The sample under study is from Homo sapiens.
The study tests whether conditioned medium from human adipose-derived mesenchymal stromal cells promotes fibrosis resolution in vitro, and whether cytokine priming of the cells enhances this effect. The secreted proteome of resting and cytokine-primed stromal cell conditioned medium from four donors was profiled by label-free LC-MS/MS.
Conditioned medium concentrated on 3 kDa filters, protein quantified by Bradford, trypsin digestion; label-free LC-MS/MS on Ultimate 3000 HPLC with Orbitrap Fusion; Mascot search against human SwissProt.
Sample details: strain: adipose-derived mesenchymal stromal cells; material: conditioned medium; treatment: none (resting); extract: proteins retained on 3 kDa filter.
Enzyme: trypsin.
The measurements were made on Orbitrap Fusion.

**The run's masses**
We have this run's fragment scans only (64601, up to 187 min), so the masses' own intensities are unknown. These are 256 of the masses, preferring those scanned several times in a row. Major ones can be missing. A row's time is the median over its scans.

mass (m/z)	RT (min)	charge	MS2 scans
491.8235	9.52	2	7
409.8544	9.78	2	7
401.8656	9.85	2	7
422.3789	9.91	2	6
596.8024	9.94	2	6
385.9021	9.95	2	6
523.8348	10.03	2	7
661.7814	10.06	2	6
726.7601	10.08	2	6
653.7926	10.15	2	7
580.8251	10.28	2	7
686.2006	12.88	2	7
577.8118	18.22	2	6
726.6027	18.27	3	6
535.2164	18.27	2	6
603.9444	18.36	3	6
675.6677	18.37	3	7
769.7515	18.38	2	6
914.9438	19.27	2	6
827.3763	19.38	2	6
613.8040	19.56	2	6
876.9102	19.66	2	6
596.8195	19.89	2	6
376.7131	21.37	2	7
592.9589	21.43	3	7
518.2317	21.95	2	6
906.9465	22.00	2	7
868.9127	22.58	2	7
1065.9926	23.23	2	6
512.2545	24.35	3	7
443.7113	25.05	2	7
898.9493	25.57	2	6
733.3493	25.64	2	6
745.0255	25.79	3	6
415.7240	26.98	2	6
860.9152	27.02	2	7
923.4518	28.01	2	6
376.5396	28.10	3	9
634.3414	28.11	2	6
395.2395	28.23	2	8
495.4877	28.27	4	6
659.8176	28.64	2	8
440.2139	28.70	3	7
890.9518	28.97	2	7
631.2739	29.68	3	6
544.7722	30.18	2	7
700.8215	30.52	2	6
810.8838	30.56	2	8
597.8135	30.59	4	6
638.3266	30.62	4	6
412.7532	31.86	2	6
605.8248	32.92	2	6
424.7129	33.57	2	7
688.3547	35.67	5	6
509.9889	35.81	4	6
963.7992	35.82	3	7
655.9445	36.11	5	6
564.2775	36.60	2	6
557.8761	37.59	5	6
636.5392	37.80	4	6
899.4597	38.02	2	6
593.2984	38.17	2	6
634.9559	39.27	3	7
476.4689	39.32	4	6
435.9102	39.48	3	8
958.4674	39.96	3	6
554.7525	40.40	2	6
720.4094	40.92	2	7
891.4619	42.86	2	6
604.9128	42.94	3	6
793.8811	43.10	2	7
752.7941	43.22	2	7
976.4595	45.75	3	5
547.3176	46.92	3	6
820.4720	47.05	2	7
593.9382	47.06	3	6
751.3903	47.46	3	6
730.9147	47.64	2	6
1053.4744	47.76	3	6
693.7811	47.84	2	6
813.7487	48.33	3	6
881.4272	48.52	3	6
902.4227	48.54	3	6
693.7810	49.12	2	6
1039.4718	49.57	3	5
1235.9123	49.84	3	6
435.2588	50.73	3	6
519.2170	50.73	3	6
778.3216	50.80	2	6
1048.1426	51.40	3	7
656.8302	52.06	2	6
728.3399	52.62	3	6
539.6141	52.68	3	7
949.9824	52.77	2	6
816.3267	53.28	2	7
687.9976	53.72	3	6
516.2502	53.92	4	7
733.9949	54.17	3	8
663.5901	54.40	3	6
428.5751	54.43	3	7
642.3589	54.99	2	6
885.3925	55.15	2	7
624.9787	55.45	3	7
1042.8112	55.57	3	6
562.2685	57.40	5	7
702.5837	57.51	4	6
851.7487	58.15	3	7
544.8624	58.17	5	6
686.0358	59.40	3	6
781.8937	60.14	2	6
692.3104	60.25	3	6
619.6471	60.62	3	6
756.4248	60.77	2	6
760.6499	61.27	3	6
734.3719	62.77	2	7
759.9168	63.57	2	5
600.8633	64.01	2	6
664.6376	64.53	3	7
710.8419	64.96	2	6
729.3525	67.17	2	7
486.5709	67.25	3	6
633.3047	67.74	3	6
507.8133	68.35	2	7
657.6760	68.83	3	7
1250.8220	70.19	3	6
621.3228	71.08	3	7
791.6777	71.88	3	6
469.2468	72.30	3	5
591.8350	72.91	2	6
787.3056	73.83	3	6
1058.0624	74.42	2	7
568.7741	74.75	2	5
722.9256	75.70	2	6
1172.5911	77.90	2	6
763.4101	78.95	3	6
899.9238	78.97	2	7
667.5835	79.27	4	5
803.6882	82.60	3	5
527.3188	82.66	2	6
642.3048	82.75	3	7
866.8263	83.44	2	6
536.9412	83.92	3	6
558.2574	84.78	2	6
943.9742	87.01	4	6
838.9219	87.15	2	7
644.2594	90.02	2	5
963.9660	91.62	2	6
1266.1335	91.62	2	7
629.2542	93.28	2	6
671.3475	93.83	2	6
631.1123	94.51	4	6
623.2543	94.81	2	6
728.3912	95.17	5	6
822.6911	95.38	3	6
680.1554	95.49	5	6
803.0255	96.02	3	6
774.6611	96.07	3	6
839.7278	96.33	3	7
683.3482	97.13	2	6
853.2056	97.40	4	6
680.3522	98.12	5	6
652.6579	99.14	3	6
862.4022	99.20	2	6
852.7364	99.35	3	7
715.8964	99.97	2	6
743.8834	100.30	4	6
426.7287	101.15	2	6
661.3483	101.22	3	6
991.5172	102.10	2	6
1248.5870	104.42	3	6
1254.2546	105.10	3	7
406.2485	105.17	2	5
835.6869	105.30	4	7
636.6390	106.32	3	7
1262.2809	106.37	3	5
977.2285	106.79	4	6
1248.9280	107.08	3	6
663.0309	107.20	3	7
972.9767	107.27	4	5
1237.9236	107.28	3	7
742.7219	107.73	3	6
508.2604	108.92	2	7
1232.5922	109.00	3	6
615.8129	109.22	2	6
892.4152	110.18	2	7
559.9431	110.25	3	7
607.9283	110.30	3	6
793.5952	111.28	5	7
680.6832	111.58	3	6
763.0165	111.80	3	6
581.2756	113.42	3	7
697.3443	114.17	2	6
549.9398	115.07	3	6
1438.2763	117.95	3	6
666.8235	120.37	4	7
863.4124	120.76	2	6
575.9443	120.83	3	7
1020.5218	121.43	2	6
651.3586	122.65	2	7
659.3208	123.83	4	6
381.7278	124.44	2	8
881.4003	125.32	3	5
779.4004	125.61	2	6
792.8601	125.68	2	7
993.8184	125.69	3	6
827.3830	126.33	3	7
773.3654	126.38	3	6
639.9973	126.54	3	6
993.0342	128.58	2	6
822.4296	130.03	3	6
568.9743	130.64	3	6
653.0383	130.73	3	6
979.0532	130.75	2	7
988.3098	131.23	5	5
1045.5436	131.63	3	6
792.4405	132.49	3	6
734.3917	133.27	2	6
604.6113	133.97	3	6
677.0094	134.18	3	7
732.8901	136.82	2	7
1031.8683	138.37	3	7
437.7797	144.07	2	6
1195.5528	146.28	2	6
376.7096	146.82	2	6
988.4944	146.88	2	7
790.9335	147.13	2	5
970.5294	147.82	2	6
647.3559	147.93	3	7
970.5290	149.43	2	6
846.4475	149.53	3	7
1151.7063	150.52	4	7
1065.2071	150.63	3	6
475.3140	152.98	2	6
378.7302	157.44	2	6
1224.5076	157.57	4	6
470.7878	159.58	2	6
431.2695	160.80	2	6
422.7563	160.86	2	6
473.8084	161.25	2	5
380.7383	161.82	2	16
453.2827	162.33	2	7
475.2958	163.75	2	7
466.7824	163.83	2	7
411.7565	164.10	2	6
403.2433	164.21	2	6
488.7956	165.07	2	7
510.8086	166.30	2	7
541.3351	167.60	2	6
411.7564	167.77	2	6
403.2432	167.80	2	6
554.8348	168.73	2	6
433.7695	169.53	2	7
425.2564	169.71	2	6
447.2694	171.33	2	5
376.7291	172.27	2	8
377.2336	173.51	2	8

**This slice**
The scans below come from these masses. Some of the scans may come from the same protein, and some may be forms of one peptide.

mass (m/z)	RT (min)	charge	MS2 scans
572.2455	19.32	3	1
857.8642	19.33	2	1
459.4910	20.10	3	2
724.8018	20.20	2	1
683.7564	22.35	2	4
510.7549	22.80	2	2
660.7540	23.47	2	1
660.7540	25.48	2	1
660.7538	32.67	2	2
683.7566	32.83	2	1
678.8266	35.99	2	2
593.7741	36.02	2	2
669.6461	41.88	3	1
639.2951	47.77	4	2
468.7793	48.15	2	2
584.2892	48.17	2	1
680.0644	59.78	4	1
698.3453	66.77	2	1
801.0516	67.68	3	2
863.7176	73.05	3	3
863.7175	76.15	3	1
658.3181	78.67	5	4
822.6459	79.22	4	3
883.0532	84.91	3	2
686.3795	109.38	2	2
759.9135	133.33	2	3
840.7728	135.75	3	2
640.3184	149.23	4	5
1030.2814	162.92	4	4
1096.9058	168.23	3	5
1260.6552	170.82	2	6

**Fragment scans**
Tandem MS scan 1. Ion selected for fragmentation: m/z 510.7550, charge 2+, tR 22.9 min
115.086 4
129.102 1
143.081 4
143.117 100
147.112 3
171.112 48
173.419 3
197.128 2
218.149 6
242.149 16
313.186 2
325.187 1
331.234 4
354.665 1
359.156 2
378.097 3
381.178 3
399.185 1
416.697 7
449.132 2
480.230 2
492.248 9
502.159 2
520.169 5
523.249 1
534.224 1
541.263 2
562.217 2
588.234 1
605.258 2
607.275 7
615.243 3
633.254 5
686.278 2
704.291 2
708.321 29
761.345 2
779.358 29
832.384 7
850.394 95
Annotated peaks:
- a2, 143.117
- y8, 850.394
- b2, 171.112
- y7, 779.358
- y6, 708.321
- b3, 242.149
- y4, 492.248
- y8-H2O^2, 416.697
- y5, 607.275
- y8-H2O, 832.384
- y2, 218.149
- y3, 331.234
- internal-AA, 143.081
- internal-AA-CO, 115.086
- y7-H2O^2, 381.178
- internal-TDC(+58.01), 378.097
- y1, 147.112
- y7-H2O, 761.345
- internal-ATDC(+58.01), 449.132
- b4, 313.186
- internal-AATD, 359.156
- y1-H2O, 129.102
- y6^2, 354.665
Candidate peptides:
* AVAATDC(+58.01)IAK, probability 99%
Source protein: Alpha-2-HS-glycoprotein (AHSG, P12763, Bos taurus), a common contaminant

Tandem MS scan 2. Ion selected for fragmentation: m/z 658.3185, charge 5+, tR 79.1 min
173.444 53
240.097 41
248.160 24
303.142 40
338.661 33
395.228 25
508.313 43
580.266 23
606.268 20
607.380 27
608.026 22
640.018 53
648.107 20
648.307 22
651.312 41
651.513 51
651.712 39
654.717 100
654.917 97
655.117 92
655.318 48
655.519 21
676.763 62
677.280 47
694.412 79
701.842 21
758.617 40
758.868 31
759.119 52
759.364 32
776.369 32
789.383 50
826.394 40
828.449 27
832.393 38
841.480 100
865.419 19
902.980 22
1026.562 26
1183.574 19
Annotated peaks:
- y7, 841.480
- precursor-H2O^5, 654.717
- precursor-NH3^5, 654.917
- precursor-NH3^5 13C, 655.117
- y6, 694.412
- b12-H2O^2, 676.763
- y16^3, 640.018
- y20^3, 789.383
- precursor-NH3^5 13C2, 655.318
- y4, 508.313
- b2-NH3, 240.097
- b5-H2O^2, 303.142
- y21^3, 832.393
- b6-H2O^2, 338.661
- b7-NH3, 776.369
- y5, 607.380
- y9, 1026.562
- y3, 395.228
- y2, 248.160
- y15^2, 902.980
- precursor-NH3^5 13C3, 655.519
- b5-NH3, 606.268
- y22^3, 865.419
- y20^2, 1183.574
Candidate peptides:
* QQTQHAVEGDC(+58.01)DIHVLK(+58.01)QDGQFSVLFTK, probability 35%
Source protein: Alpha-2-HS-glycoprotein (AHSG, P12763, Bos taurus), a common contaminant, if the peptide is right

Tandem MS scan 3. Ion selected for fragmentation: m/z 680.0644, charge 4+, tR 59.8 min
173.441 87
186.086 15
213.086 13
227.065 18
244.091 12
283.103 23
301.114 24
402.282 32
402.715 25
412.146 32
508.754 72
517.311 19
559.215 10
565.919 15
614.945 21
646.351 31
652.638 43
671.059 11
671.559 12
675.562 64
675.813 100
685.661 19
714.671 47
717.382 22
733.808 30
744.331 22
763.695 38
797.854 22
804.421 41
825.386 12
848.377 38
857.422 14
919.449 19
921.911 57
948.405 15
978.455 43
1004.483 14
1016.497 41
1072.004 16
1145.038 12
Annotated peaks:
- precursor-NH3^4, 675.813
- y9^2, 508.754
- precursor-H2O^4, 675.562
- y16^2, 921.911
- y19^3, 714.671
- y17^2, 978.455
- y17^3, 652.638
- y7, 804.421
- y9, 1016.497
- y15^2, 848.377
- y20^3, 763.695
- y3, 402.282
- b4-NH3, 412.146
- y5, 646.351
- y13^2, 733.808
- y7^2, 402.715
- b3, 301.114
- b3-H2O, 283.103
- y14^2, 797.854
- y6, 717.382
- b7-H2O, 744.331
- y16^3, 614.945
- y4, 517.311
- y8, 919.449
- y18^3, 685.661
- b2-NH3, 227.065
- internal-GQ, 186.086
- b17-H2O^2, 948.405
- y15^3, 565.919
- b9-H2O, 1004.483
- b8-H2O, 857.422
- internal-PD, 213.086
- y20^2, 1145.038
- y22^3, 825.386
- b2, 244.091
- b5-NH3, 559.215
Candidate peptides:
* QDGQFSVLFTKC(+58.01)DSSPDSAEDVRK, probability 99%
Source protein: Alpha-2-HS-glycoprotein (AHSG, P12763, Bos taurus), a common contaminant

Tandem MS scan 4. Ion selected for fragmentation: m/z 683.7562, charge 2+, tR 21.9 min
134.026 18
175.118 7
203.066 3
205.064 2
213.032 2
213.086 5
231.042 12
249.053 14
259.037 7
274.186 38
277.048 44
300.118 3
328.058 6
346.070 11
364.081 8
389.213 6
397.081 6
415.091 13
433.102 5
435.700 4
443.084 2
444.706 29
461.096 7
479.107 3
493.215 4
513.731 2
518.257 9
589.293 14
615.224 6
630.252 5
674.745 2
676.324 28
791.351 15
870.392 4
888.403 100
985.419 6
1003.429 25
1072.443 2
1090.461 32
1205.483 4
Annotated peaks:
- y8, 888.403
- b2, 277.048
- y2, 274.186
- y10, 1090.461
- y8^2, 444.706
- y6, 676.324
- y9, 1003.429
- a1, 134.026
- y7, 791.351
- y5, 589.293
- a2, 249.053
- b3-H2O, 346.070
- y4, 518.257
- b3, 364.081
- y1, 175.118
- b4-H2O, 461.096
- b2-H2O, 259.037
- y3, 389.213
- y9-H2O, 985.419
- internal-PDSAED, 615.224
- internal-S(+27.99)P, 213.086
- y8-H2O, 870.392
- y8-H2O^2, 435.700
- y9-H2O^2, 493.215
- y11, 1205.483
- internal-SS(+27.99)P, 300.118
- internal-DS, 203.066
- b4, 479.107
- y10-H2O, 1072.443
- precursor-H2O^2, 674.745
Candidate peptides:
* C(+58.01)DSS(+27.99)PDSAEDVR, probability 90%
Source protein: Alpha-2-HS-glycoprotein (AHSG, P12763, Bos taurus), a common contaminant

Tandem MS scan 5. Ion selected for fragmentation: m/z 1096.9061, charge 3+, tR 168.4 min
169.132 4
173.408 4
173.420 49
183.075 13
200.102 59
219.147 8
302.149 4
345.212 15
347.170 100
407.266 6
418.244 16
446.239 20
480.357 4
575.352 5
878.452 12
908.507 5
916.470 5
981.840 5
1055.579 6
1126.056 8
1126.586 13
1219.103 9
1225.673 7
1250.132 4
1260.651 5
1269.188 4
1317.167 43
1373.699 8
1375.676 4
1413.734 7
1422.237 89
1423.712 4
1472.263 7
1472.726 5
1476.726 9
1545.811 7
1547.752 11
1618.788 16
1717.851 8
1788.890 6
Annotated peaks:
- b3, 347.170
- y27^2, 1422.237
- b2, 200.102
- y25^2, 1317.167
- b4, 446.239
- a4, 418.244
- y15, 1618.788
- y3, 345.212
- b2-NH3, 183.075
- y14, 1547.752
- y23^2, 1219.103
- y13, 1476.726
- y16, 1717.851
- y21^2, 1126.056
- y26^2, 1373.699
- y27-NH3^2, 1413.734
- y17, 1788.890
- internal-VPLP, 407.266
- y11, 1260.651
- b28^2, 1472.726
- y12, 1375.676
Candidate peptides:
* AQFVPLPVSVSVEFAVAATDC(+58.01)IAKEVVDPTK, probability 99%
Source protein: Alpha-2-HS-glycoprotein (AHSG, P12763, Bos taurus), a common contaminant

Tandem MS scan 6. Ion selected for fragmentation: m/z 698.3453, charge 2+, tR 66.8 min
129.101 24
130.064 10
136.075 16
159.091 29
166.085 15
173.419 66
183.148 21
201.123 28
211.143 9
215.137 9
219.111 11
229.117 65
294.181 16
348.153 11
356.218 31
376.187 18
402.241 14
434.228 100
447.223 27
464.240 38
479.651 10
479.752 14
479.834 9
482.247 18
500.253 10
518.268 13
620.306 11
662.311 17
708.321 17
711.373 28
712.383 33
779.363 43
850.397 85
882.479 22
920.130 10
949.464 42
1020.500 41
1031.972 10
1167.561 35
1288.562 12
Against scan 1, the neutral mass is about 375.18 Da heavier. Recurring here: scan 1's y6, y7 and y8.
Annotated peaks:
- y8, 850.397
- b2, 229.117
- y7, 779.363
- y9, 949.464
- y10, 1020.500
- y11, 1167.561
- a2, 201.123
- b4, 447.223
- y1-H2O, 129.101
- b3, 376.187
- y6, 708.321
- internal-EFA, 348.153
Candidate peptides:
* VEFAVAATDC(+58.01)IAK, probability 99%
Source protein: Alpha-2-HS-glycoprotein (AHSG, P12763, Bos taurus), a common contaminant

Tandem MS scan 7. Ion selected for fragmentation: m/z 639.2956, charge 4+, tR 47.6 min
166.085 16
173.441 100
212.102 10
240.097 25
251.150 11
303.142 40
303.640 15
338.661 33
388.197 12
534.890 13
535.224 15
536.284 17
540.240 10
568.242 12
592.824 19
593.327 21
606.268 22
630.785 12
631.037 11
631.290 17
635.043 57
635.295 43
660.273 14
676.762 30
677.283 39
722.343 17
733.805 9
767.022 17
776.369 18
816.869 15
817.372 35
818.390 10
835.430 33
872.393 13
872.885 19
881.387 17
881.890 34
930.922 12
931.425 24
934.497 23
Annotated peaks:
- precursor-NH3^4, 635.043
- precursor-NH3^4 13C, 635.295
- b5-H2O^2, 303.142
- y15^2 13C, 881.890
- b6-H2O^2, 338.661
- y7, 835.430
- b12-H2O^2, 676.762
- b2-NH3, 240.097
- y16^2 13C, 931.425
- y8, 934.497
- b5-NH3, 606.268
- y10^2 13C, 593.327
- y15-NH3^2, 872.885
- y10^2, 592.824
- b7-NH3, 776.369
- y9^2, 536.284
- y15^2, 881.387
- y6, 722.343
- y1, 166.085
- y14^2, 816.869
- y15-H2O^2, 872.393
- y16^2, 930.922
- b7-H2O^2, 388.197
- internal-IH, 251.150
Candidate peptides:
* QQTQHAVEGDC(+58.01)DIHVLKQDGQF, probability 90%
Source protein: Alpha-2-HS-glycoprotein (AHSG, P12763, Bos taurus), a common contaminant

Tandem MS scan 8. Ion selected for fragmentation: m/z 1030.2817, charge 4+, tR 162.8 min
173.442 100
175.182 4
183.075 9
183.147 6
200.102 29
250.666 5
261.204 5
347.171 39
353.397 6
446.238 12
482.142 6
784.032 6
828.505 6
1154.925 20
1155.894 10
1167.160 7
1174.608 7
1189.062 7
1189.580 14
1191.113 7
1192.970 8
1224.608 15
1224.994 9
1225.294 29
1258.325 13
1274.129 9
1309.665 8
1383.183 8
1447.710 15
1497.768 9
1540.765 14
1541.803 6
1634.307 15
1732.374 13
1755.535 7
Against scan 5, this peptide measures about 829.40 Da heavier. Recurring here: scan 5's b2, b3 and b4. Moved by the same mass, divided by the ion's charge: scan 5's y3 to 1174.608 (y10 here), y21^2 to 1540.765 (y28^2 here).
Annotated peaks:
- b3, 347.171
- b2, 200.102
- y32^3, 1154.925
- y22^2, 1224.608
- y26^2, 1447.710
- y28^2, 1540.765
- b4, 446.238
- y23^2, 1274.129
- b2-NH3, 183.075
- y25^2, 1383.183
- y24^2, 1309.665
- y10, 1174.608
- y21^2, 1189.062
Candidate peptides:
* AQFVPLPVSVSVEFAVAATDC(+58.01)IAKEVVDPTKC(+58.01)NLLAEK, probability 90%
Source protein: Alpha-2-HS-glycoprotein (AHSG, P12763, Bos taurus), a common contaminant

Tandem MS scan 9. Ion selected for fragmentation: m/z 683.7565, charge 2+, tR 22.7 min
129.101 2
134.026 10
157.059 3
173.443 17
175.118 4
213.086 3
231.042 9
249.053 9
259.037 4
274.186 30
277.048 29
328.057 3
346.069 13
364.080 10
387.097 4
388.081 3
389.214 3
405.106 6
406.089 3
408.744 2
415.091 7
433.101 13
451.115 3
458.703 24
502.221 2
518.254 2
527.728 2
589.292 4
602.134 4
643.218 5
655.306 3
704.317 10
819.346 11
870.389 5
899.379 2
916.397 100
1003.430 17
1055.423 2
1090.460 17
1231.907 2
The same precursor as scan 4. A modification may sit on another residue here, which would move the fragments between the two sites. Recurring here: that scan's b3, y1, y2, y3, y4, y5, y9 and y10.
Annotated peaks:
- y8, 916.397
- y2, 274.186
- b2, 277.048
- y8^2, 458.703
- y10, 1090.460
- y9, 1003.430
- b3-H2O, 346.069
- b4-H2O, 433.101
- y7, 819.346
- y6, 704.317
- b3, 364.080
- a1, 134.026
- a2, 249.053
- internal-PDS(+27.99)AED, 643.218
- b2-H2O, 259.037
- y5, 589.292
- y1, 175.118
- internal-PD, 213.086
- b4, 451.115
- y3, 389.214
- y9^2, 502.221
- y4, 518.254
- y8-NH3, 899.379
Candidate peptides:
* C(+58.01)DSSPDS(+27.99)AEDVR, probability 90%
Source protein: Alpha-2-HS-glycoprotein (AHSG, P12763, Bos taurus), a common contaminant

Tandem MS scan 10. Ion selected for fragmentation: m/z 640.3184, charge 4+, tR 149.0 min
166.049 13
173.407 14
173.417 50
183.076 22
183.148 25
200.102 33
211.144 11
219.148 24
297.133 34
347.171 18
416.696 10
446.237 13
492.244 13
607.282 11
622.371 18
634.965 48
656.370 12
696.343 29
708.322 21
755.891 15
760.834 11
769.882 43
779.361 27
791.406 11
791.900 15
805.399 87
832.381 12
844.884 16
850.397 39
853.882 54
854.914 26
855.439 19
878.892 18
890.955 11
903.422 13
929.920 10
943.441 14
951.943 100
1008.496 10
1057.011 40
Against scan 5, the neutral mass is about 730.45 Da lighter. Shared peaks include that scan's b2, b3 and b4. Moved by the same mass, divided by the ion's charge: that scan's y21^2 to 760.834 (y14^2 here), y23^2 to 853.882 (y16^2 here), y25^2 to 951.943 (y18^2 here), y27^2 to 1057.011 (y20^2 here).
Annotated peaks:
- y18^2, 951.943
- y16^2, 853.882
- y20^2, 1057.011
- y8, 850.397
- b2, 200.102
- y7, 779.361
- internal-PL-CO, 183.148
- b2-NH3, 183.076
- y6, 708.322
- b3, 347.171
- y16-H2O^2, 844.884
- y18-NH3^2, 943.441
- b4, 446.237
- y17^2, 903.422
- y4, 492.244
- y8-H2O, 832.381
- b6, 656.370
- internal-PL, 211.144
- y5, 607.282
- y14^2, 760.834
- y19^2, 1008.496
- y8-H2O^2, 416.696
Candidate peptides:
* AQFVPLPVSVSVEFAVAATDC(+58.01)IAK plus a calcium ion in place of two protons (+37.947 Da), site not determined, probability 90%
Source protein: Alpha-2-HS-glycoprotein (AHSG, P12763, Bos taurus), a common contaminant

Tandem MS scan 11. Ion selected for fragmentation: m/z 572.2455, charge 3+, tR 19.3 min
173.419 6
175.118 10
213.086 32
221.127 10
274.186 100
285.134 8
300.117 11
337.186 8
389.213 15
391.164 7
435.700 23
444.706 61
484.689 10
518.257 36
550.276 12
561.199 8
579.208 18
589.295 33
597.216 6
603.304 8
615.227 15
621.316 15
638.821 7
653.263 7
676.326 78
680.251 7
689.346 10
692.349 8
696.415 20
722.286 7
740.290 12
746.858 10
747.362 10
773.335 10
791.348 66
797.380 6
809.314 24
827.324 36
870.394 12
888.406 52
Compared with scan 9, this peptide measures about 348.22 Da heavier. Recurring here: scan 9's y1, y2, y3, y4 and y5.
Annotated peaks:
- y2, 274.186
- y6, 676.326
- y7, 791.348
- y8^2, 444.706
- y8, 888.406
- y4, 518.257
- b7, 827.324
- y5, 589.295
- internal-PD, 213.086
- b7-H2O, 809.314
- y8-H2O^2, 435.700
- internal-PDSAED, 615.227
- y3, 389.213
- b6, 740.290
- y8-H2O, 870.394
- internal-SPD, 300.117
- y1, 175.118
- a2, 221.127
- y7-H2O, 773.335
- b5, 653.263
- b6-H2O, 722.286
- internal-TKC(+58.01), 391.164
Candidate peptides:
* FTKC(+58.01)DSSPDSAEDVR, probability 99%
Source protein: Alpha-2-HS-glycoprotein (AHSG, P12763, Bos taurus), a common contaminant

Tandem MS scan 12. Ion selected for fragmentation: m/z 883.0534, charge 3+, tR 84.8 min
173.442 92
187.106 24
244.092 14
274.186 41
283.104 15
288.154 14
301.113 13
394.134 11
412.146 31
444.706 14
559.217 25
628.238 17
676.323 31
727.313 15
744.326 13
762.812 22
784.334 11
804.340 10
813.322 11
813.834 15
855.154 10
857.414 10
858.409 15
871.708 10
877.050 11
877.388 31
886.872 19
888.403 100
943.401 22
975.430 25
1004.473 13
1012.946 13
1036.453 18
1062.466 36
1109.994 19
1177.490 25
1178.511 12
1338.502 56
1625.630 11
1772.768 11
Against scan 3, the neutral mass is about 70.09 Da lighter. Shared peaks include that scan's b2 and b3. Shifted by that mass, divided by the ion's charge: that scan's y14^2 to 762.812 (y13^2 here), y15^2 to 813.322 (y14^2 here), y16^2 to 886.872 (y15^2 here), y17^2 to 943.401 (y16^2 here), y20^2 to 1109.994 (y19^2 here).
Annotated peaks:
- y8, 888.403
- y12, 1338.502
- y2, 274.186
- y10, 1062.466
- precursor-H2O^3 13C, 877.388
- y6, 676.323
- b4-NH3, 412.146
- b5-NH3, 559.217
- y11, 1177.490
- y9, 975.430
- internal-SV, 187.106
- y16^2, 943.401
- y13^2, 762.812
- y15^2, 886.872
- y19^2, 1109.994
- y18^2, 1036.453
- b3-H2O, 283.104
- b12-NH3^2, 727.313
- internal-TK(+58.01), 288.154
- y8^2, 444.706
- b2, 244.092
- b9-H2O, 1004.473
- b3, 301.113
- b7-H2O, 744.326
- b13-H2O^2, 784.334
- y14, 1625.630
- y14^2, 813.322
- precursor-H2O^3, 877.050
- b8-H2O, 857.414
Candidate peptides:
* QDGQFSVLFTK(+58.01)C(+58.01)DSSPDSAEDVR, probability 75%
Source protein: Alpha-2-HS-glycoprotein (AHSG, P12763, Bos taurus), a common contaminant, if the peptide is right

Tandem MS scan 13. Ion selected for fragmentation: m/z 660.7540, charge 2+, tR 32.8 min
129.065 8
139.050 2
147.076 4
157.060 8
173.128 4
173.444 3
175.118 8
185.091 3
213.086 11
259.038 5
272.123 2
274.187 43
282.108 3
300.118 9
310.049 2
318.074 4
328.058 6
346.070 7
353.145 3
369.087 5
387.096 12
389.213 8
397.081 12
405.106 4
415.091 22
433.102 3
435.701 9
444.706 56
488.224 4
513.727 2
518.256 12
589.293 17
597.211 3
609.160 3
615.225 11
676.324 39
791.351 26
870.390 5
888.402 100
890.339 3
Compared with scan 4, this peptide measures about 46.00 Da lighter. Recurring here: scan 4's y2, y3, y4, y5, y6, y7, y8 and y8^2. Moved by the same mass: that scan's b4 to 433.102.
Annotated peaks:
- y8, 888.402
- y8^2, 444.706
- y2, 274.187
- y6, 676.324
- y7, 791.351
- b4-H2O, 415.091
- y5, 589.293
- y4, 518.256
- internal-PDSAED, 615.225
- internal-PD, 213.086
- internal-SPD, 300.118
- y8-H2O^2, 435.701
- y1, 175.118
- y3, 389.213
- b3, 346.070
- b3-H2O, 328.058
- y8-H2O, 870.390
- b2, 259.038
- a4, 405.106
- y9^2, 488.224
- a3, 318.074
- b4, 433.102
- internal-SPD-H2O, 282.108
- internal-SP, 185.091
- internal-SSP, 272.123
Candidate peptides:
* C(+58.01)D(-18.01)SSPDSAEDVR, probability 85%
Source protein: Alpha-2-HS-glycoprotein (AHSG, P12763, Bos taurus), a common contaminant

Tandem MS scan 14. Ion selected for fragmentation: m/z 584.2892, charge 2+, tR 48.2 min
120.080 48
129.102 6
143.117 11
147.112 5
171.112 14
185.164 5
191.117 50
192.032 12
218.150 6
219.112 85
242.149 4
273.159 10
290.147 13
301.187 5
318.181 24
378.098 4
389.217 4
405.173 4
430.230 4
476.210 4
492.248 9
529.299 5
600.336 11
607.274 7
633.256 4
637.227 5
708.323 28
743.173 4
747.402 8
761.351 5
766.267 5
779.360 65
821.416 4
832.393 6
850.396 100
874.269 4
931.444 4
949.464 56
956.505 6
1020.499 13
Relative to scan 1, the neutral mass is about 147.07 Da heavier. Recurring here: that scan's y1, y2, y4, y5, y6, y7 and y8. Moved by the same mass: scan 1's b2 to 318.181 (b3 here), b3 to 389.217 (b4 here).
Annotated peaks:
- y8, 850.396
- b2, 219.112
- y7, 779.360
- y9, 949.464
- a2, 191.117
- Imm-F, 120.080
- y6, 708.323
- b3, 318.181
- internal-AV, 171.112
- y10, 1020.499
- internal-AV-CO, 143.117
- y4, 492.248
- y5, 607.274
- y1-H2O, 129.102
- y8-H2O, 832.393
- y2, 218.150
- y7-H2O, 761.351
- y1, 147.112
- b4, 389.217
- internal-AVA, 242.149
- internal-TDC(+58.01), 378.098
Candidate peptides:
* FAVAATDC(+58.01)IAK, probability 99%
Source protein: Alpha-2-HS-glycoprotein (AHSG, P12763, Bos taurus), a common contaminant

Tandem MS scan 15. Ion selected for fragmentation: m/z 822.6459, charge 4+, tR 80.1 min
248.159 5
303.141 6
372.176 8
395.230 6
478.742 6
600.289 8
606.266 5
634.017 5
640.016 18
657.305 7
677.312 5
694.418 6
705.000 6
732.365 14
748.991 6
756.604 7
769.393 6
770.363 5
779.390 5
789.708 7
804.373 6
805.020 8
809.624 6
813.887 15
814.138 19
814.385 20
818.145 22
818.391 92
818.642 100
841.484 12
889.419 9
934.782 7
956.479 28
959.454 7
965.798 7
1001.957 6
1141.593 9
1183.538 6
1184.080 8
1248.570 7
Annotated peaks:
- precursor-NH3^4 13C, 818.642
- precursor-NH3^4, 818.391
- precursor-H2O^4, 818.145
- y16^3, 640.016
- y7, 841.484
- y10, 1141.593
- y24^3, 934.782
- b5-H2O^2, 303.141
- y6, 694.418
- y3, 395.230
- b5-NH3, 606.266
- y2, 248.159
- b6-NH3, 677.312
- y19^3, 770.363
Candidate peptides:
* QQTQHAVEGDC(+58.01)DIHVLK(+58.01)QDGQFSVLFTK, probability 30%
Source protein: Alpha-2-HS-glycoprotein (AHSG, P12763, Bos taurus), a common contaminant, if the peptide is right

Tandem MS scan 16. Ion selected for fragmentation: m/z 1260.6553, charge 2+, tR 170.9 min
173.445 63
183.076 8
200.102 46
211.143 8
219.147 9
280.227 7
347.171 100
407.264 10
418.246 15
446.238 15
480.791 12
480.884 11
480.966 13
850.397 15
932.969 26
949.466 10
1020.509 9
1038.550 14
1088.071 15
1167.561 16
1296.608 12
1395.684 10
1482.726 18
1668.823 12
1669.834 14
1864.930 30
Relative to scan 10, this peptide measures about 37.95 Da lighter. Recurring here: that scan's b2, b3, b4 and y8. Shifted by that mass, divided by the ion's charge: scan 10's y18^2 to 932.969.
Annotated peaks:
- b3, 347.171
- b2, 200.102
- y18, 1864.930
- y18^2, 932.969
- y14, 1482.726
- y11, 1167.561
- b4, 446.238
- a4, 418.246
- y8, 850.397
- y16 13C, 1669.834
- y16, 1668.823
- y12, 1296.608
- y9, 949.466
- y13, 1395.684
- internal-VPLP, 407.264
- y10, 1020.509
- internal-PL, 211.143
- b2-NH3, 183.076
Candidate peptides:
* AQFVPLPVSVSVEFAVAATDC(+58.01)IAK, probability 99%
Source protein: Alpha-2-HS-glycoprotein (AHSG, P12763, Bos taurus), a common contaminant

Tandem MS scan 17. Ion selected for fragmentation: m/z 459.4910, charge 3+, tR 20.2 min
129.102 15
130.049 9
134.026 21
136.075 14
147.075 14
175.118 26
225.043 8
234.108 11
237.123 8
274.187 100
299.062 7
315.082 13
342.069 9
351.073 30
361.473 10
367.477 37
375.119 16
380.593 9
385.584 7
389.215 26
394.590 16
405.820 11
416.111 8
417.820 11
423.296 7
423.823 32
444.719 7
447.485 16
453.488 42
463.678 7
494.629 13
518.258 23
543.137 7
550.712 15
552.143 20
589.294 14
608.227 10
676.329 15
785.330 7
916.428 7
Against scan 9, the neutral mass is about 9.95 Da heavier. Recurring here: that scan's y1, y2, y3, y4 and y5. Shifted by that mass, divided by the ion's charge: that scan's y8^2 to 463.678.
Annotated peaks:
- y2, 274.187
- precursor-H2O^3, 453.488
- y10^3, 367.477
- y1, 175.118
- y3, 389.215
- y4, 518.258
- a1, 134.026
- y6, 676.329
- y10^2, 550.712
- y5, 589.294
- y11^3, 405.820
- y11^2, 608.227
- y8^2, 463.678
Candidate peptides:
* C(+58.01)DSSPDSAEDVR with a calcium ion in place of two protons (+37.947 Da); the site is not settled, probability 90%
Source protein: Alpha-2-HS-glycoprotein (AHSG, P12763, Bos taurus), a common contaminant

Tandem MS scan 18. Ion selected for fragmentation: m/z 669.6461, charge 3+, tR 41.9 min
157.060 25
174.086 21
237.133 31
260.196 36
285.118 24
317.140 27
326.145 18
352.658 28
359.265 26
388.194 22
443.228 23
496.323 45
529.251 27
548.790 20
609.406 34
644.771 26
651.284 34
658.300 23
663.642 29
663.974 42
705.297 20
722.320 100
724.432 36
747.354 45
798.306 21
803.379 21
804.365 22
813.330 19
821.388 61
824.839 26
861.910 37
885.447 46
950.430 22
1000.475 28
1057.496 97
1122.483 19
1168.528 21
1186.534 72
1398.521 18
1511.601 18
Annotated peaks:
- b6, 722.320
- y9, 1057.496
- y10, 1186.534
- b7, 821.388
- y7, 885.447
- y4, 496.323
- y13^2, 747.354
- precursor-NH3^3, 663.974
- y15^2, 861.910
- y6, 724.432
- y2, 260.196
- b5, 651.284
- y5, 609.406
- internal-HV, 237.133
- precursor-H2O^3, 663.642
- y8, 1000.475
- b6-H2O^2, 352.658
- y9^2, 529.251
- b5-H2O^2, 317.140
- b14^2, 824.839
- y3, 359.265
- b1, 157.060
- b2, 285.118
- y7^2, 443.228
- b8, 950.430
- b7-NH3, 804.365
- b7-H2O, 803.379
- y10-H2O, 1168.528
- b6-NH3, 705.297
- b10, 1122.483
- b12, 1398.521
- b5^2, 326.145
- b13, 1511.601
Candidate peptides:
* (+27.99)-QQTQHAVEGDC(+58.01)DIHVLK, probability 90%
Source protein: Alpha-2-HS-glycoprotein (AHSG, P12763, Bos taurus), a common contaminant

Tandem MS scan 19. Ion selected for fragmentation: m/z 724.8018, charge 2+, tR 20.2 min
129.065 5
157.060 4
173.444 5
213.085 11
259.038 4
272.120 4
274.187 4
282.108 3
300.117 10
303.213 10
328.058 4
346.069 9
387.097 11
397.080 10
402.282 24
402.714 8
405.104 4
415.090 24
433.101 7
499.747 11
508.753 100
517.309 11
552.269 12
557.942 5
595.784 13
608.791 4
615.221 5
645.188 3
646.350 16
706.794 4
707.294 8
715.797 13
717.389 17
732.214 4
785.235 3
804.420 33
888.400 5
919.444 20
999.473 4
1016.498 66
Relative to scan 13, this peptide measures about 128.10 Da heavier. Shared peaks include that scan's b2, b3 and b4. Moved by the same mass: that scan's y1 to 303.213 (y2 here), y2 to 402.282 (y3 here), y3 to 517.309 (y4 here), y4 to 646.350 (y5 here), y5 to 717.389 (y6 here).
Annotated peaks:
- y9^2, 508.753
- y9, 1016.498
- y7, 804.420
- b4-H2O, 415.090
- y3, 402.282
- y8, 919.444
- y6, 717.389
- y5, 646.350
- y11^2, 595.784
- precursor-H2O^2, 715.797
- y10^2, 552.269
- y4, 517.309
- y9-H2O^2, 499.747
- internal-PD, 213.085
- internal-SPD, 300.117
- y2, 303.213
- b3, 346.069
- y7^2, 402.714
- b4, 433.101
- internal-PDSAED, 615.221
- b3-H2O, 328.058
- a4, 405.104
- b2, 259.038
- y9-NH3, 999.473
- b7, 732.214
- internal-SPD-H2O, 282.108
- b8-H2O, 785.235
Candidate peptides:
* C(+58.01)D(-18.01)SSPDSAEDVRK, probability 90%
Source protein: Alpha-2-HS-glycoprotein (AHSG, P12763, Bos taurus), a common contaminant

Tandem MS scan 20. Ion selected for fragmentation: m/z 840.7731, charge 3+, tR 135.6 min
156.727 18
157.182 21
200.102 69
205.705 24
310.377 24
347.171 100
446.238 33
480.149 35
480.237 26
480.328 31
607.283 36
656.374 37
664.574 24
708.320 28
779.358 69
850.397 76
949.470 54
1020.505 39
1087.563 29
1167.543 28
The same neutral mass as scan 16, in a different charge state, but 35 min earlier. Shared peaks include scan 16's b2, b3, b4, y8, y9 and y10.
Annotated peaks:
- b3, 347.171
- y8, 850.397
- b2, 200.102
- y7, 779.358
- y9, 949.470
- y10, 1020.505
- b6, 656.374
- b4, 446.238
- y21^2, 1087.563
- y6, 708.320
Candidate peptides:
* AQFVPLPVSVSVEFAVAATDC(+58.01)IAK, probability 90%
Source protein: Alpha-2-HS-glycoprotein (AHSG, P12763, Bos taurus), a common contaminant

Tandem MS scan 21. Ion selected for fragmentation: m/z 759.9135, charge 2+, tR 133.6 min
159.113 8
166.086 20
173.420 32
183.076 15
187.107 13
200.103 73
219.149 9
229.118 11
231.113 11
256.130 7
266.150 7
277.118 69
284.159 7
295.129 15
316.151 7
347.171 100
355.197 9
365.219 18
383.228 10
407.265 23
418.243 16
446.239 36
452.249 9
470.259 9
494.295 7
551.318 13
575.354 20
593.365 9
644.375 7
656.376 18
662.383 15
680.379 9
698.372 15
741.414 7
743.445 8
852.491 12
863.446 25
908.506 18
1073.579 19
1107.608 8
Compared with scan 16, this peptide measures about 1001.48 Da lighter. The peaks in common include that scan's b2, b3 and b4. Moved by the same mass: that scan's y12 to 295.129 (y2 here), y18 to 863.446 (y8 here).
Annotated peaks:
- b3, 347.171
- b2, 200.103
- y2-H2O, 277.118
- b4, 446.239
- y8, 863.446
- internal-VPLP, 407.265
- y1, 166.086
- y10, 1073.579
- b6, 656.376
- a4, 418.243
- y2, 295.129
- b2-NH3, 183.076
- internal-VS, 187.107
- b8, 852.491
- internal-VE, 229.118
- internal-PVSV, 383.228
- internal-PVSVS, 470.259
- internal-PLPVSV, 593.365
- b11-H2O, 1107.608
- internal-VS-CO, 159.113
- internal-SVE, 316.151
- internal-PVS, 284.159
- internal-PVS-H2O, 266.150
- internal-PLPVS, 494.295
Candidate peptides:
* AQFVPLPVSVSVEF, probability 99%
Source protein: Alpha-2-HS-glycoprotein (AHSG, P12763, Bos taurus), a common contaminant

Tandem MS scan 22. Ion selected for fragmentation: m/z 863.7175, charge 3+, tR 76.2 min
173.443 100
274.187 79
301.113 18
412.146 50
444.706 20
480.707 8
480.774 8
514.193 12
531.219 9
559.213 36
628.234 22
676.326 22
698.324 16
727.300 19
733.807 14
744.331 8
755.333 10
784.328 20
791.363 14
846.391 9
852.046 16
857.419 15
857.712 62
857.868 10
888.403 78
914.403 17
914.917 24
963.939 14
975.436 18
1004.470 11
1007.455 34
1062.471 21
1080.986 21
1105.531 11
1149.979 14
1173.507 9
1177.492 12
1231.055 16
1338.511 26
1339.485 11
Against scan 3, the neutral mass is about 128.10 Da lighter. Recurring here: that scan's b3. Shifted by that mass, divided by the ion's charge: that scan's y3 to 274.187 (y2 here), y7 to 676.326 (y6 here), y9 to 888.403 (y8 here), y9^2 to 444.706 (y8^2 here), y14^2 to 733.807 (y13^2 here).
Annotated peaks:
- y2, 274.187
- y8, 888.403
- precursor-H2O^3, 857.712
- b4-NH3, 412.146
- b5-NH3, 559.213
- y18^2, 1007.455
- y12, 1338.511
- y6, 676.326
- y10, 1062.471
- y19^2, 1080.986
- y14^2, 784.328
- y8^2, 444.706
- y9, 975.436
- b3, 301.113
- y16^2, 914.403
- b12-NH3^2, 698.324
- y22^2, 1231.055
- b8-H2O, 857.419
- y17^2, 963.939
- y13^2, 733.807
- b21-NH3^2, 1149.979
- y11, 1177.492
- b10-H2O, 1105.531
- b9-H2O, 1004.470
- y15^2, 857.868
- b13-H2O^2, 755.333
- b7-H2O, 744.331
Candidate peptides:
* QDGQFSVLFTKC(+58.01)DSSPDSAEDVR, probability 99%
Source protein: Alpha-2-HS-glycoprotein (AHSG, P12763, Bos taurus), a common contaminant

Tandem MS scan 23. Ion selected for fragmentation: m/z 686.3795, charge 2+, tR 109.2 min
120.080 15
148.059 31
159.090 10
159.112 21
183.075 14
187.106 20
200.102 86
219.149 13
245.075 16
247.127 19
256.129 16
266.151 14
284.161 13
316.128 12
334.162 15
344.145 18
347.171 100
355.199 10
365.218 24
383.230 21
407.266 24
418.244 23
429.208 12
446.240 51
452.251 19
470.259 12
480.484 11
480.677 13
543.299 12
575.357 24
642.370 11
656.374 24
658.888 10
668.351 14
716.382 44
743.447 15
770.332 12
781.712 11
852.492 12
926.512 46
Relative to scan 21, this peptide measures about 147.07 Da lighter. The peaks in common include that scan's b2, b3, b4, b6 and b8. Moved by the same mass: scan 21's y2 to 148.059 (y1 here), y8 to 716.382 (y7 here), y10 to 926.512 (y9 here).
Annotated peaks:
- b3, 347.171
- b2, 200.102
- b4, 446.240
- y9, 926.512
- y7, 716.382
- y1, 148.059
- b6, 656.374
- internal-VPLP, 407.266
- a4, 418.244
- internal-VS-CO, 159.112
- internal-PVSV, 383.230
- internal-VS, 187.106
- y2, 247.127
- Imm-F, 120.080
- y3, 334.162
- internal-PVS-H2O, 266.151
- b2-NH3, 183.075
- internal-PVS, 284.161
- b8, 852.492
- internal-PVSVS, 470.259
- b5, 543.299
- b4-NH3, 429.208
Candidate peptides:
* AQFVPLPVSVSVE, probability 99%
Source protein: Alpha-2-HS-glycoprotein (AHSG, P12763, Bos taurus), a common contaminant

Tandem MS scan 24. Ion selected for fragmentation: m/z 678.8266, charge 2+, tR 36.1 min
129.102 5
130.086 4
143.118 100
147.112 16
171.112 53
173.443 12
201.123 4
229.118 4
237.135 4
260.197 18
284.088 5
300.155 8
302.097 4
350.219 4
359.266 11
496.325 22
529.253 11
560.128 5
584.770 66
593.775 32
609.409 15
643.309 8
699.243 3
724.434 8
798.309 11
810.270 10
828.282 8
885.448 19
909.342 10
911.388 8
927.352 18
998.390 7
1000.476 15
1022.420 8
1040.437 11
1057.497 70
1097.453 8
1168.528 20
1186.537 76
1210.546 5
Compared with scan 18, this peptide measures about 650.28 Da lighter. Recurring here: that scan's y4, y5, y6, y7, y8, y9, y9^2 and y10. Moved by the same mass: that scan's b7 to 171.112 (b2 here), b8 to 300.155 (b3 here).
Annotated peaks:
- a2, 143.118
- y10, 1186.537
- y9, 1057.497
- y10-H2O^2, 584.770
- b2, 171.112
- y10^2, 593.775
- y4, 496.325
- y10-H2O, 1168.528
- y7, 885.448
- y2, 260.197
- y1, 147.112
- y5, 609.409
- y8, 1000.476
- y3, 359.266
- y9^2, 529.253
- y11^2, 643.309
- y6, 724.434
- b3, 300.155
- b10, 1097.453
- b9, 998.390
- y1-H2O, 129.102
- internal-EGD-H2O, 284.088
- b11, 1210.546
- internal-IHV, 350.219
- y1-NH3, 130.086
- internal-VE, 229.118
- internal-VE-CO, 201.123
- internal-EGD, 302.097
- internal-HV, 237.135
Candidate peptides:
* AVEGDC(+58.01)DIHVLK, probability 99%
Source protein: Alpha-2-HS-glycoprotein (AHSG, P12763, Bos taurus), a common contaminant

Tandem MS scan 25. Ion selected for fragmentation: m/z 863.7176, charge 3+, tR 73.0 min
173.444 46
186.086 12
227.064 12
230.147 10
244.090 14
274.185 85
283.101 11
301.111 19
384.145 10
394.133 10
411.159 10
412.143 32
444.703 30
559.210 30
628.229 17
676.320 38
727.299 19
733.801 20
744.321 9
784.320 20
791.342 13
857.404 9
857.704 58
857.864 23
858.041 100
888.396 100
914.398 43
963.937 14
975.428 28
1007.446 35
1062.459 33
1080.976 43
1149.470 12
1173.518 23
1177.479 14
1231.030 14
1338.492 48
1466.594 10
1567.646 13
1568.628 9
Same precursor as scan 22, but 3 min earlier. Shared peaks include scan 22's y13^2, y14^2, y15^2, y16^2, y17^2, y18^2, y19^2 and y22^2.
Annotated peaks:
- y8, 888.396
- precursor-NH3^3, 858.041
- y2, 274.185
- precursor-H2O^3, 857.704
- y12, 1338.492
- y16^2, 914.398
- y19^2, 1080.976
- y6, 676.320
- y18^2, 1007.446
- y10, 1062.459
- b4-NH3, 412.143
- y8^2, 444.703
- b5-NH3, 559.210
- y9, 975.428
- y21^2, 1173.518
- y15^2, 857.864
- y14^2, 784.320
- y13^2, 733.801
- b3, 301.111
- y11, 1177.479
- b2, 244.090
- y17^2, 963.937
- y22^2, 1231.030
- y14, 1567.646
- y7, 791.342
- b2-NH3, 227.064
- b21-H2O^2, 1149.470
- internal-GQ, 186.086
- b3-H2O, 283.101
- b4-H2O, 411.159
- y13, 1466.594
- internal-TK, 230.147
- b7-H2O, 744.321
- b8-H2O, 857.404
Candidate peptides:
* QDGQFSVLFTKC(+58.01)DSSPDSAEDVR, probability 99%
Source protein: Alpha-2-HS-glycoprotein (AHSG, P12763, Bos taurus), a common contaminant

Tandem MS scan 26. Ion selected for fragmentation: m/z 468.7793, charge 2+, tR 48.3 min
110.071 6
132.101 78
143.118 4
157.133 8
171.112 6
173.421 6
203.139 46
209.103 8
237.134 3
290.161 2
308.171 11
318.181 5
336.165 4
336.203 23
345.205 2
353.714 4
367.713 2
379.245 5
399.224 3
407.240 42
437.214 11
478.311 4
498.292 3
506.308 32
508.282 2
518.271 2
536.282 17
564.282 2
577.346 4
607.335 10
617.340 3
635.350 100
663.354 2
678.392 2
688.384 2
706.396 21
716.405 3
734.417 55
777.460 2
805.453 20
Annotated peaks:
- b6, 635.350
- y1, 132.101
- b7, 734.417
- y2, 203.139
- b4, 407.240
- b5, 506.308
- b3, 336.203
- b8, 805.453
- internal-HAVE, 437.214
- internal-VHA, 308.171
- internal-HA, 209.103
- internal-AV, 171.112
- Imm-H, 110.071
- a4, 379.245
- b6^2, 318.181
- internal-AV-CO, 143.118
- a5, 478.311
- b7-H2O, 716.405
- internal-VH, 237.134
- b6-H2O, 617.340
- internal-AVEV, 399.224
- a8, 777.460
- b7^2, 367.713
Candidate peptides:
* VVHAVEVAL, probability 99%
Source protein: Alpha-2-HS-glycoprotein (AHSG, P12763, Bos taurus), a common contaminant

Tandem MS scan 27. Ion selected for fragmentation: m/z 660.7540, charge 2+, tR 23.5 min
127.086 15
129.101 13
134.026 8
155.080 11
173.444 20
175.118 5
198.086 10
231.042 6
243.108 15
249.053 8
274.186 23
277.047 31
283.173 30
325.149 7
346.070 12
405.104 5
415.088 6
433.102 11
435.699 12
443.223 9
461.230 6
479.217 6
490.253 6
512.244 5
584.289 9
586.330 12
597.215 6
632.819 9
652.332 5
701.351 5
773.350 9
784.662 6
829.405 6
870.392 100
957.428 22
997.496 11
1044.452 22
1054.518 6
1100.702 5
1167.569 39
Annotated peaks:
- y8, 870.392
- b2, 277.047
- y2, 274.186
- y10, 1044.452
- y9, 957.428
- y8^2, 435.699
- b3-H2O, 346.070
- b4-H2O, 433.102
- a1, 134.026
- a2, 249.053
- internal-PD(-18.01)SAED, 597.215
- y9^2, 479.217
- y1, 175.118
Candidate peptides:
* C(+58.01)DSSPD(-18.01)SAEDVR, probability 30%
* C(+58.01)DSSPDSAED(-18.01)VR, probability 30%
* C(+58.01)DSSPDS(-18.01)AEDVR, probability 15%
* C(+58.01)DSSPDSAE(-18.01)DVR, probability 15%
The peaks do not settle the modification site.
Source protein: Alpha-2-HS-glycoprotein (AHSG, P12763, Bos taurus), a common contaminant

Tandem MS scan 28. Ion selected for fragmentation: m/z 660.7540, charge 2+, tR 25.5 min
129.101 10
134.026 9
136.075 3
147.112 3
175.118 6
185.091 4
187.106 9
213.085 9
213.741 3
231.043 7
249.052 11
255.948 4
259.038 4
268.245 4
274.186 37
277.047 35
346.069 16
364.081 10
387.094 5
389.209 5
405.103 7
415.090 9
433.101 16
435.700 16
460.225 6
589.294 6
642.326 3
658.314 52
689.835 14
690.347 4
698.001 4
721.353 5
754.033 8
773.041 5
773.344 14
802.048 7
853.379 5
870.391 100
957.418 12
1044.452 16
Same precursor as scan 13, but 7 min earlier. A modification may sit on another residue here, which would move the fragments between the two sites. Recurring here: that scan's y1, y2, y3 and y5.
Annotated peaks:
- y8, 870.391
- y6, 658.314
- y2, 274.186
- b2, 277.047
- y10, 1044.452
- y8^2, 435.700
- b4-H2O, 433.101
- b3-H2O, 346.069
- y7, 773.344
- y9, 957.418
- a2, 249.052
- b3, 364.081
- a1, 134.026
- internal-PD, 213.085
- y5, 589.294
- y1, 175.118
- y8-NH3, 853.379
- y3, 389.209
- b2-H2O, 259.038
- internal-SP, 185.091
Candidate peptides:
* C(+58.01)DSSPDS(-18.01)AEDVR, probability 80%
* C(+58.01)DSSPDSAE(-18.01)DVR, probability 5%
The peaks do not settle the modification site.
Source protein: Alpha-2-HS-glycoprotein (AHSG, P12763, Bos taurus), a common contaminant

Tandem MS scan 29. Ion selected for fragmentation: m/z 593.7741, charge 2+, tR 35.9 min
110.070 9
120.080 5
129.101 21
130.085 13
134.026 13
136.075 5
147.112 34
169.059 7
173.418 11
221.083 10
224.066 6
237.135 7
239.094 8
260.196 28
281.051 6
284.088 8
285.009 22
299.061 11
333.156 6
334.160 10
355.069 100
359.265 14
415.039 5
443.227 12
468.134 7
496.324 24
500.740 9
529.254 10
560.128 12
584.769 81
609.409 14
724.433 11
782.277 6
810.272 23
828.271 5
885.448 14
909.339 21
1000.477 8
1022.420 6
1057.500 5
Compared with scan 24, this peptide measures about 170.11 Da lighter. Shared peaks include that scan's y3, y4, y5, y6, y7, y8, y9 and y9^2. Moved by the same mass: scan 24's b9 to 828.271 (b7 here).
Annotated peaks:
- precursor-H2O^2, 584.769
- y1, 147.112
- y2, 260.196
- y4, 496.324
- b7-H2O, 810.272
- b8-H2O, 909.339
- y1-H2O, 129.101
- y3, 359.265
- y7, 885.448
- y5, 609.409
- y1-NH3, 130.085
- y7^2, 443.227
- b5-H2O, 560.128
- y6, 724.433
- y9^2, 529.254
- y8^2, 500.740
- Imm-H, 110.070
- b3-H2O, 284.088
- y8, 1000.477
- b2-H2O, 169.059
- internal-HV, 237.135
- b9-H2O, 1022.420
- b7, 828.271
- y9, 1057.500
Candidate peptides:
* EGDC(+58.01)DIHVLK, probability 99%
Source protein: Alpha-2-HS-glycoprotein (AHSG, P12763, Bos taurus), a common contaminant

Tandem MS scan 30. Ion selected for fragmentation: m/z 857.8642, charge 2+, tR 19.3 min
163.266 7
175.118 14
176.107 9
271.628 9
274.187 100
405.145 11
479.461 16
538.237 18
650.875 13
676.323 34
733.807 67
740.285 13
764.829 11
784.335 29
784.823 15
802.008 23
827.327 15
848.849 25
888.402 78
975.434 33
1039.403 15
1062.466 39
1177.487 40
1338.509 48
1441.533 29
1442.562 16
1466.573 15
Same neutral mass as scan 11, at another charge and at about the same time. The peaks in common include that scan's b6, b7, y1, y2, y6 and y8.
Annotated peaks:
- y2, 274.187
- y8, 888.402
- y13^2, 733.807
- y12, 1338.509
- y11, 1177.487
- y10, 1062.466
- y6, 676.323
- y9, 975.434
- b13, 1441.533
- y14^2, 784.335
- precursor-H2O^2, 848.849
- b4, 538.237
- b7, 827.327
- b9, 1039.403
- y1, 175.118
- b6, 740.285
- internal-KC(+58.01)D, 405.145
Candidate peptides:
* FTKC(+58.01)DSSPDSAEDVR, probability 99%
Source protein: Alpha-2-HS-glycoprotein (AHSG, P12763, Bos taurus), a common contaminant

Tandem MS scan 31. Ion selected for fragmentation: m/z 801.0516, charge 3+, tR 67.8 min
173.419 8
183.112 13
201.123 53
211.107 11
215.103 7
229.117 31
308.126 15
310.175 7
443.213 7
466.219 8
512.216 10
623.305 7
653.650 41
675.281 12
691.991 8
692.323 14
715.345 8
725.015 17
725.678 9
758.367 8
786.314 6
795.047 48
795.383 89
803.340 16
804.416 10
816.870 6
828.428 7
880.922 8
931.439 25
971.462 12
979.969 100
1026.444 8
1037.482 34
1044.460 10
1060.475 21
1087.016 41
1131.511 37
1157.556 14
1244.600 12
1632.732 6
Annotated peaks:
- y16^2, 979.969
- precursor-NH3^3, 795.383
- a2, 201.123
- precursor-H2O^3, 795.047
- y18^2, 1087.016
- y9, 1131.511
- y17^2, 1037.482
- b2, 229.117
- y7, 931.439
- y8, 1060.475
- y18^3, 725.015
- y6, 803.340
- y2, 308.126
- y17^3 13C, 692.323
- b10, 1157.556
- y10, 1244.600
- y16-NH3^2, 971.462
- y5, 675.281
- b2-H2O, 211.107
- y4, 512.216
- b9, 1044.460
- internal-PTKC(+58.01)NL, 715.345
- y7^2, 466.219
- y14^2, 880.922
- y17^3, 691.991
- b9-H2O, 1026.444
- internal-VD, 215.103
- b4, 443.213
- b6-H2O, 623.305
- b3-H2O, 310.175
- y13^2, 816.870
- y6-NH3, 786.314
- y13, 1632.732
Candidate peptides:
* EVVDPTKC(+58.01)NLLAEKQYGFC(+58.01)K, probability 99%
Source protein: Alpha-2-HS-glycoprotein (AHSG, P12763, Bos taurus), a common contaminant

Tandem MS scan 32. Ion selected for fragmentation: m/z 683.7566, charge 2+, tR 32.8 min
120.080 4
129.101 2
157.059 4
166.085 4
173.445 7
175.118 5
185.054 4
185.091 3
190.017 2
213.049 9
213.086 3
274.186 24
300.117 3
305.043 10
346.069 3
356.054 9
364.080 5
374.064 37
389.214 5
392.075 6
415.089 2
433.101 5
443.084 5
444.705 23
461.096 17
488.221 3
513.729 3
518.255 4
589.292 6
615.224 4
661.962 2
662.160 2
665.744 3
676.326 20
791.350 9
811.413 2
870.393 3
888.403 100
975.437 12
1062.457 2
The same precursor as scan 9, but 10 min later. A modification may sit on another residue here, which would move the fragments between the two sites. Shared peaks include that scan's y1, y2, y3, y4 and y5.
Annotated peaks:
- y8, 888.403
- b3-H2O, 374.064
- y2, 274.186
- y8^2, 444.705
- y6, 676.326
- b4-H2O, 461.096
- y9, 975.437
- b2, 305.043
- y7, 791.350
- y5, 589.292
- b3, 392.075
- y1, 175.118
- a3, 364.080
- y3, 389.214
- y4, 518.255
- internal-PDSAED, 615.224
- y9^2, 488.221
- y8-H2O, 870.393
- internal-SP, 185.091
- internal-SPD, 300.117
- internal-PD, 213.086
- y10, 1062.457
- b1, 190.017
Candidate peptides:
* (+27.99)-C(+58.01)DSSPDSAEDVR, probability 90%
Source protein: Alpha-2-HS-glycoprotein (AHSG, P12763, Bos taurus), a common contaminant

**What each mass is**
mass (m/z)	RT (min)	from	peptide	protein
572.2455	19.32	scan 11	FTKC(+58.01)DSSPDSAEDVR	AHSG of Bos taurus, a contaminant
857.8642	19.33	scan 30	FTKC(+58.01)DSSPDSAEDVR	AHSG of Bos taurus, a contaminant
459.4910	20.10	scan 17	C(+58.01)DSSPDSAEDVR and a calcium ion in place of two protons (+37.947 Da), position not fixed by the fragments	AHSG of Bos taurus, a contaminant
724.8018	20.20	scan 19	C(+58.01)D(-18.01)SSPDSAEDVRK	AHSG of Bos taurus, a contaminant
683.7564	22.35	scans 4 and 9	C(+58.01)DSS(+27.99)PDSAEDVR	AHSG of Bos taurus, a contaminant
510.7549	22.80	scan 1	AVAATDC(+58.01)IAK	AHSG of Bos taurus, a contaminant
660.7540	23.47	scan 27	C(+58.01)DSSPD(-18.01)SAEDVR (site uncertain)	AHSG of Bos taurus, a contaminant
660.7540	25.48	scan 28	C(+58.01)DSSPDS(-18.01)AEDVR (site uncertain)	AHSG of Bos taurus, a contaminant
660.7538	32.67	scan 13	C(+58.01)D(-18.01)SSPDSAEDVR	AHSG of Bos taurus, a contaminant
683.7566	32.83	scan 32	(+27.99)-C(+58.01)DSSPDSAEDVR	AHSG of Bos taurus, a contaminant
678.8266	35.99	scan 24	AVEGDC(+58.01)DIHVLK	AHSG of Bos taurus, a contaminant
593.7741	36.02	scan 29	EGDC(+58.01)DIHVLK	AHSG of Bos taurus, a contaminant
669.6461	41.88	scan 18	(+27.99)-QQTQHAVEGDC(+58.01)DIHVLK	AHSG of Bos taurus, a contaminant
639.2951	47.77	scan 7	QQTQHAVEGDC(+58.01)DIHVLKQDGQF	AHSG of Bos taurus, a contaminant
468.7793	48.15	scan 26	VVHAVEVAL	AHSG of Bos taurus, a contaminant
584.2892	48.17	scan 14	FAVAATDC(+58.01)IAK	AHSG of Bos taurus, a contaminant
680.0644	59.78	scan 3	QDGQFSVLFTKC(+58.01)DSSPDSAEDVRK	AHSG of Bos taurus, a contaminant
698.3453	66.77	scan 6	VEFAVAATDC(+58.01)IAK	AHSG of Bos taurus, a contaminant
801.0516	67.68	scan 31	EVVDPTKC(+58.01)NLLAEKQYGFC(+58.01)K	AHSG of Bos taurus, a contaminant
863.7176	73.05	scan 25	QDGQFSVLFTKC(+58.01)DSSPDSAEDVR	AHSG of Bos taurus, a contaminant
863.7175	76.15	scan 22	QDGQFSVLFTKC(+58.01)DSSPDSAEDVR	AHSG of Bos taurus, a contaminant
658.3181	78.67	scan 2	QQTQHAVEGDC(+58.01)DIHVLK(+58.01)QDGQFSVLFTK (only a guess)	AHSG of Bos taurus, a contaminant, if the peptide is right
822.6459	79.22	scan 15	QQTQHAVEGDC(+58.01)DIHVLK(+58.01)QDGQFSVLFTK (only a guess)	AHSG of Bos taurus, a contaminant, if the peptide is right
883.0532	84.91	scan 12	QDGQFSVLFTK(+58.01)C(+58.01)DSSPDSAEDVR (uncertain)	AHSG of Bos taurus, a contaminant, if the peptide is right
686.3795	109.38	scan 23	AQFVPLPVSVSVE	AHSG of Bos taurus, a contaminant
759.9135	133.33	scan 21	AQFVPLPVSVSVEF	AHSG of Bos taurus, a contaminant
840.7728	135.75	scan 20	AQFVPLPVSVSVEFAVAATDC(+58.01)IAK	AHSG of Bos taurus, a contaminant
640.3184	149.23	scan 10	AQFVPLPVSVSVEFAVAATDC(+58.01)IAK, carrying a calcium ion in place of two protons (+37.947 Da) at an undetermined site	AHSG of Bos taurus, a contaminant
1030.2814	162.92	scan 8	AQFVPLPVSVSVEFAVAATDC(+58.01)IAKEVVDPTKC(+58.01)NLLAEK	AHSG of Bos taurus, a contaminant
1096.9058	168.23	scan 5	AQFVPLPVSVSVEFAVAATDC(+58.01)IAKEVVDPTK	AHSG of Bos taurus, a contaminant
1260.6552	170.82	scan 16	AQFVPLPVSVSVEFAVAATDC(+58.01)IAK	AHSG of Bos taurus, a contaminant

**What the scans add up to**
- Scans 1, 3, 4, 5, 6, 7, 8, 9, 10, 11, 13, 14, 16, 17, 18, 19, 20, 21, 22, 23, 24, 25, 26, 27, 28, 29, 30, 31 and 32: 19 peptides of Alpha-2-HS-glycoprotein (AHSG, P12763, Bos taurus), a common contaminant. These scans cover residues 104-144, 160-168 and 188-231 of its 359 residues. Scans 2, 12 and 15 may belong here too.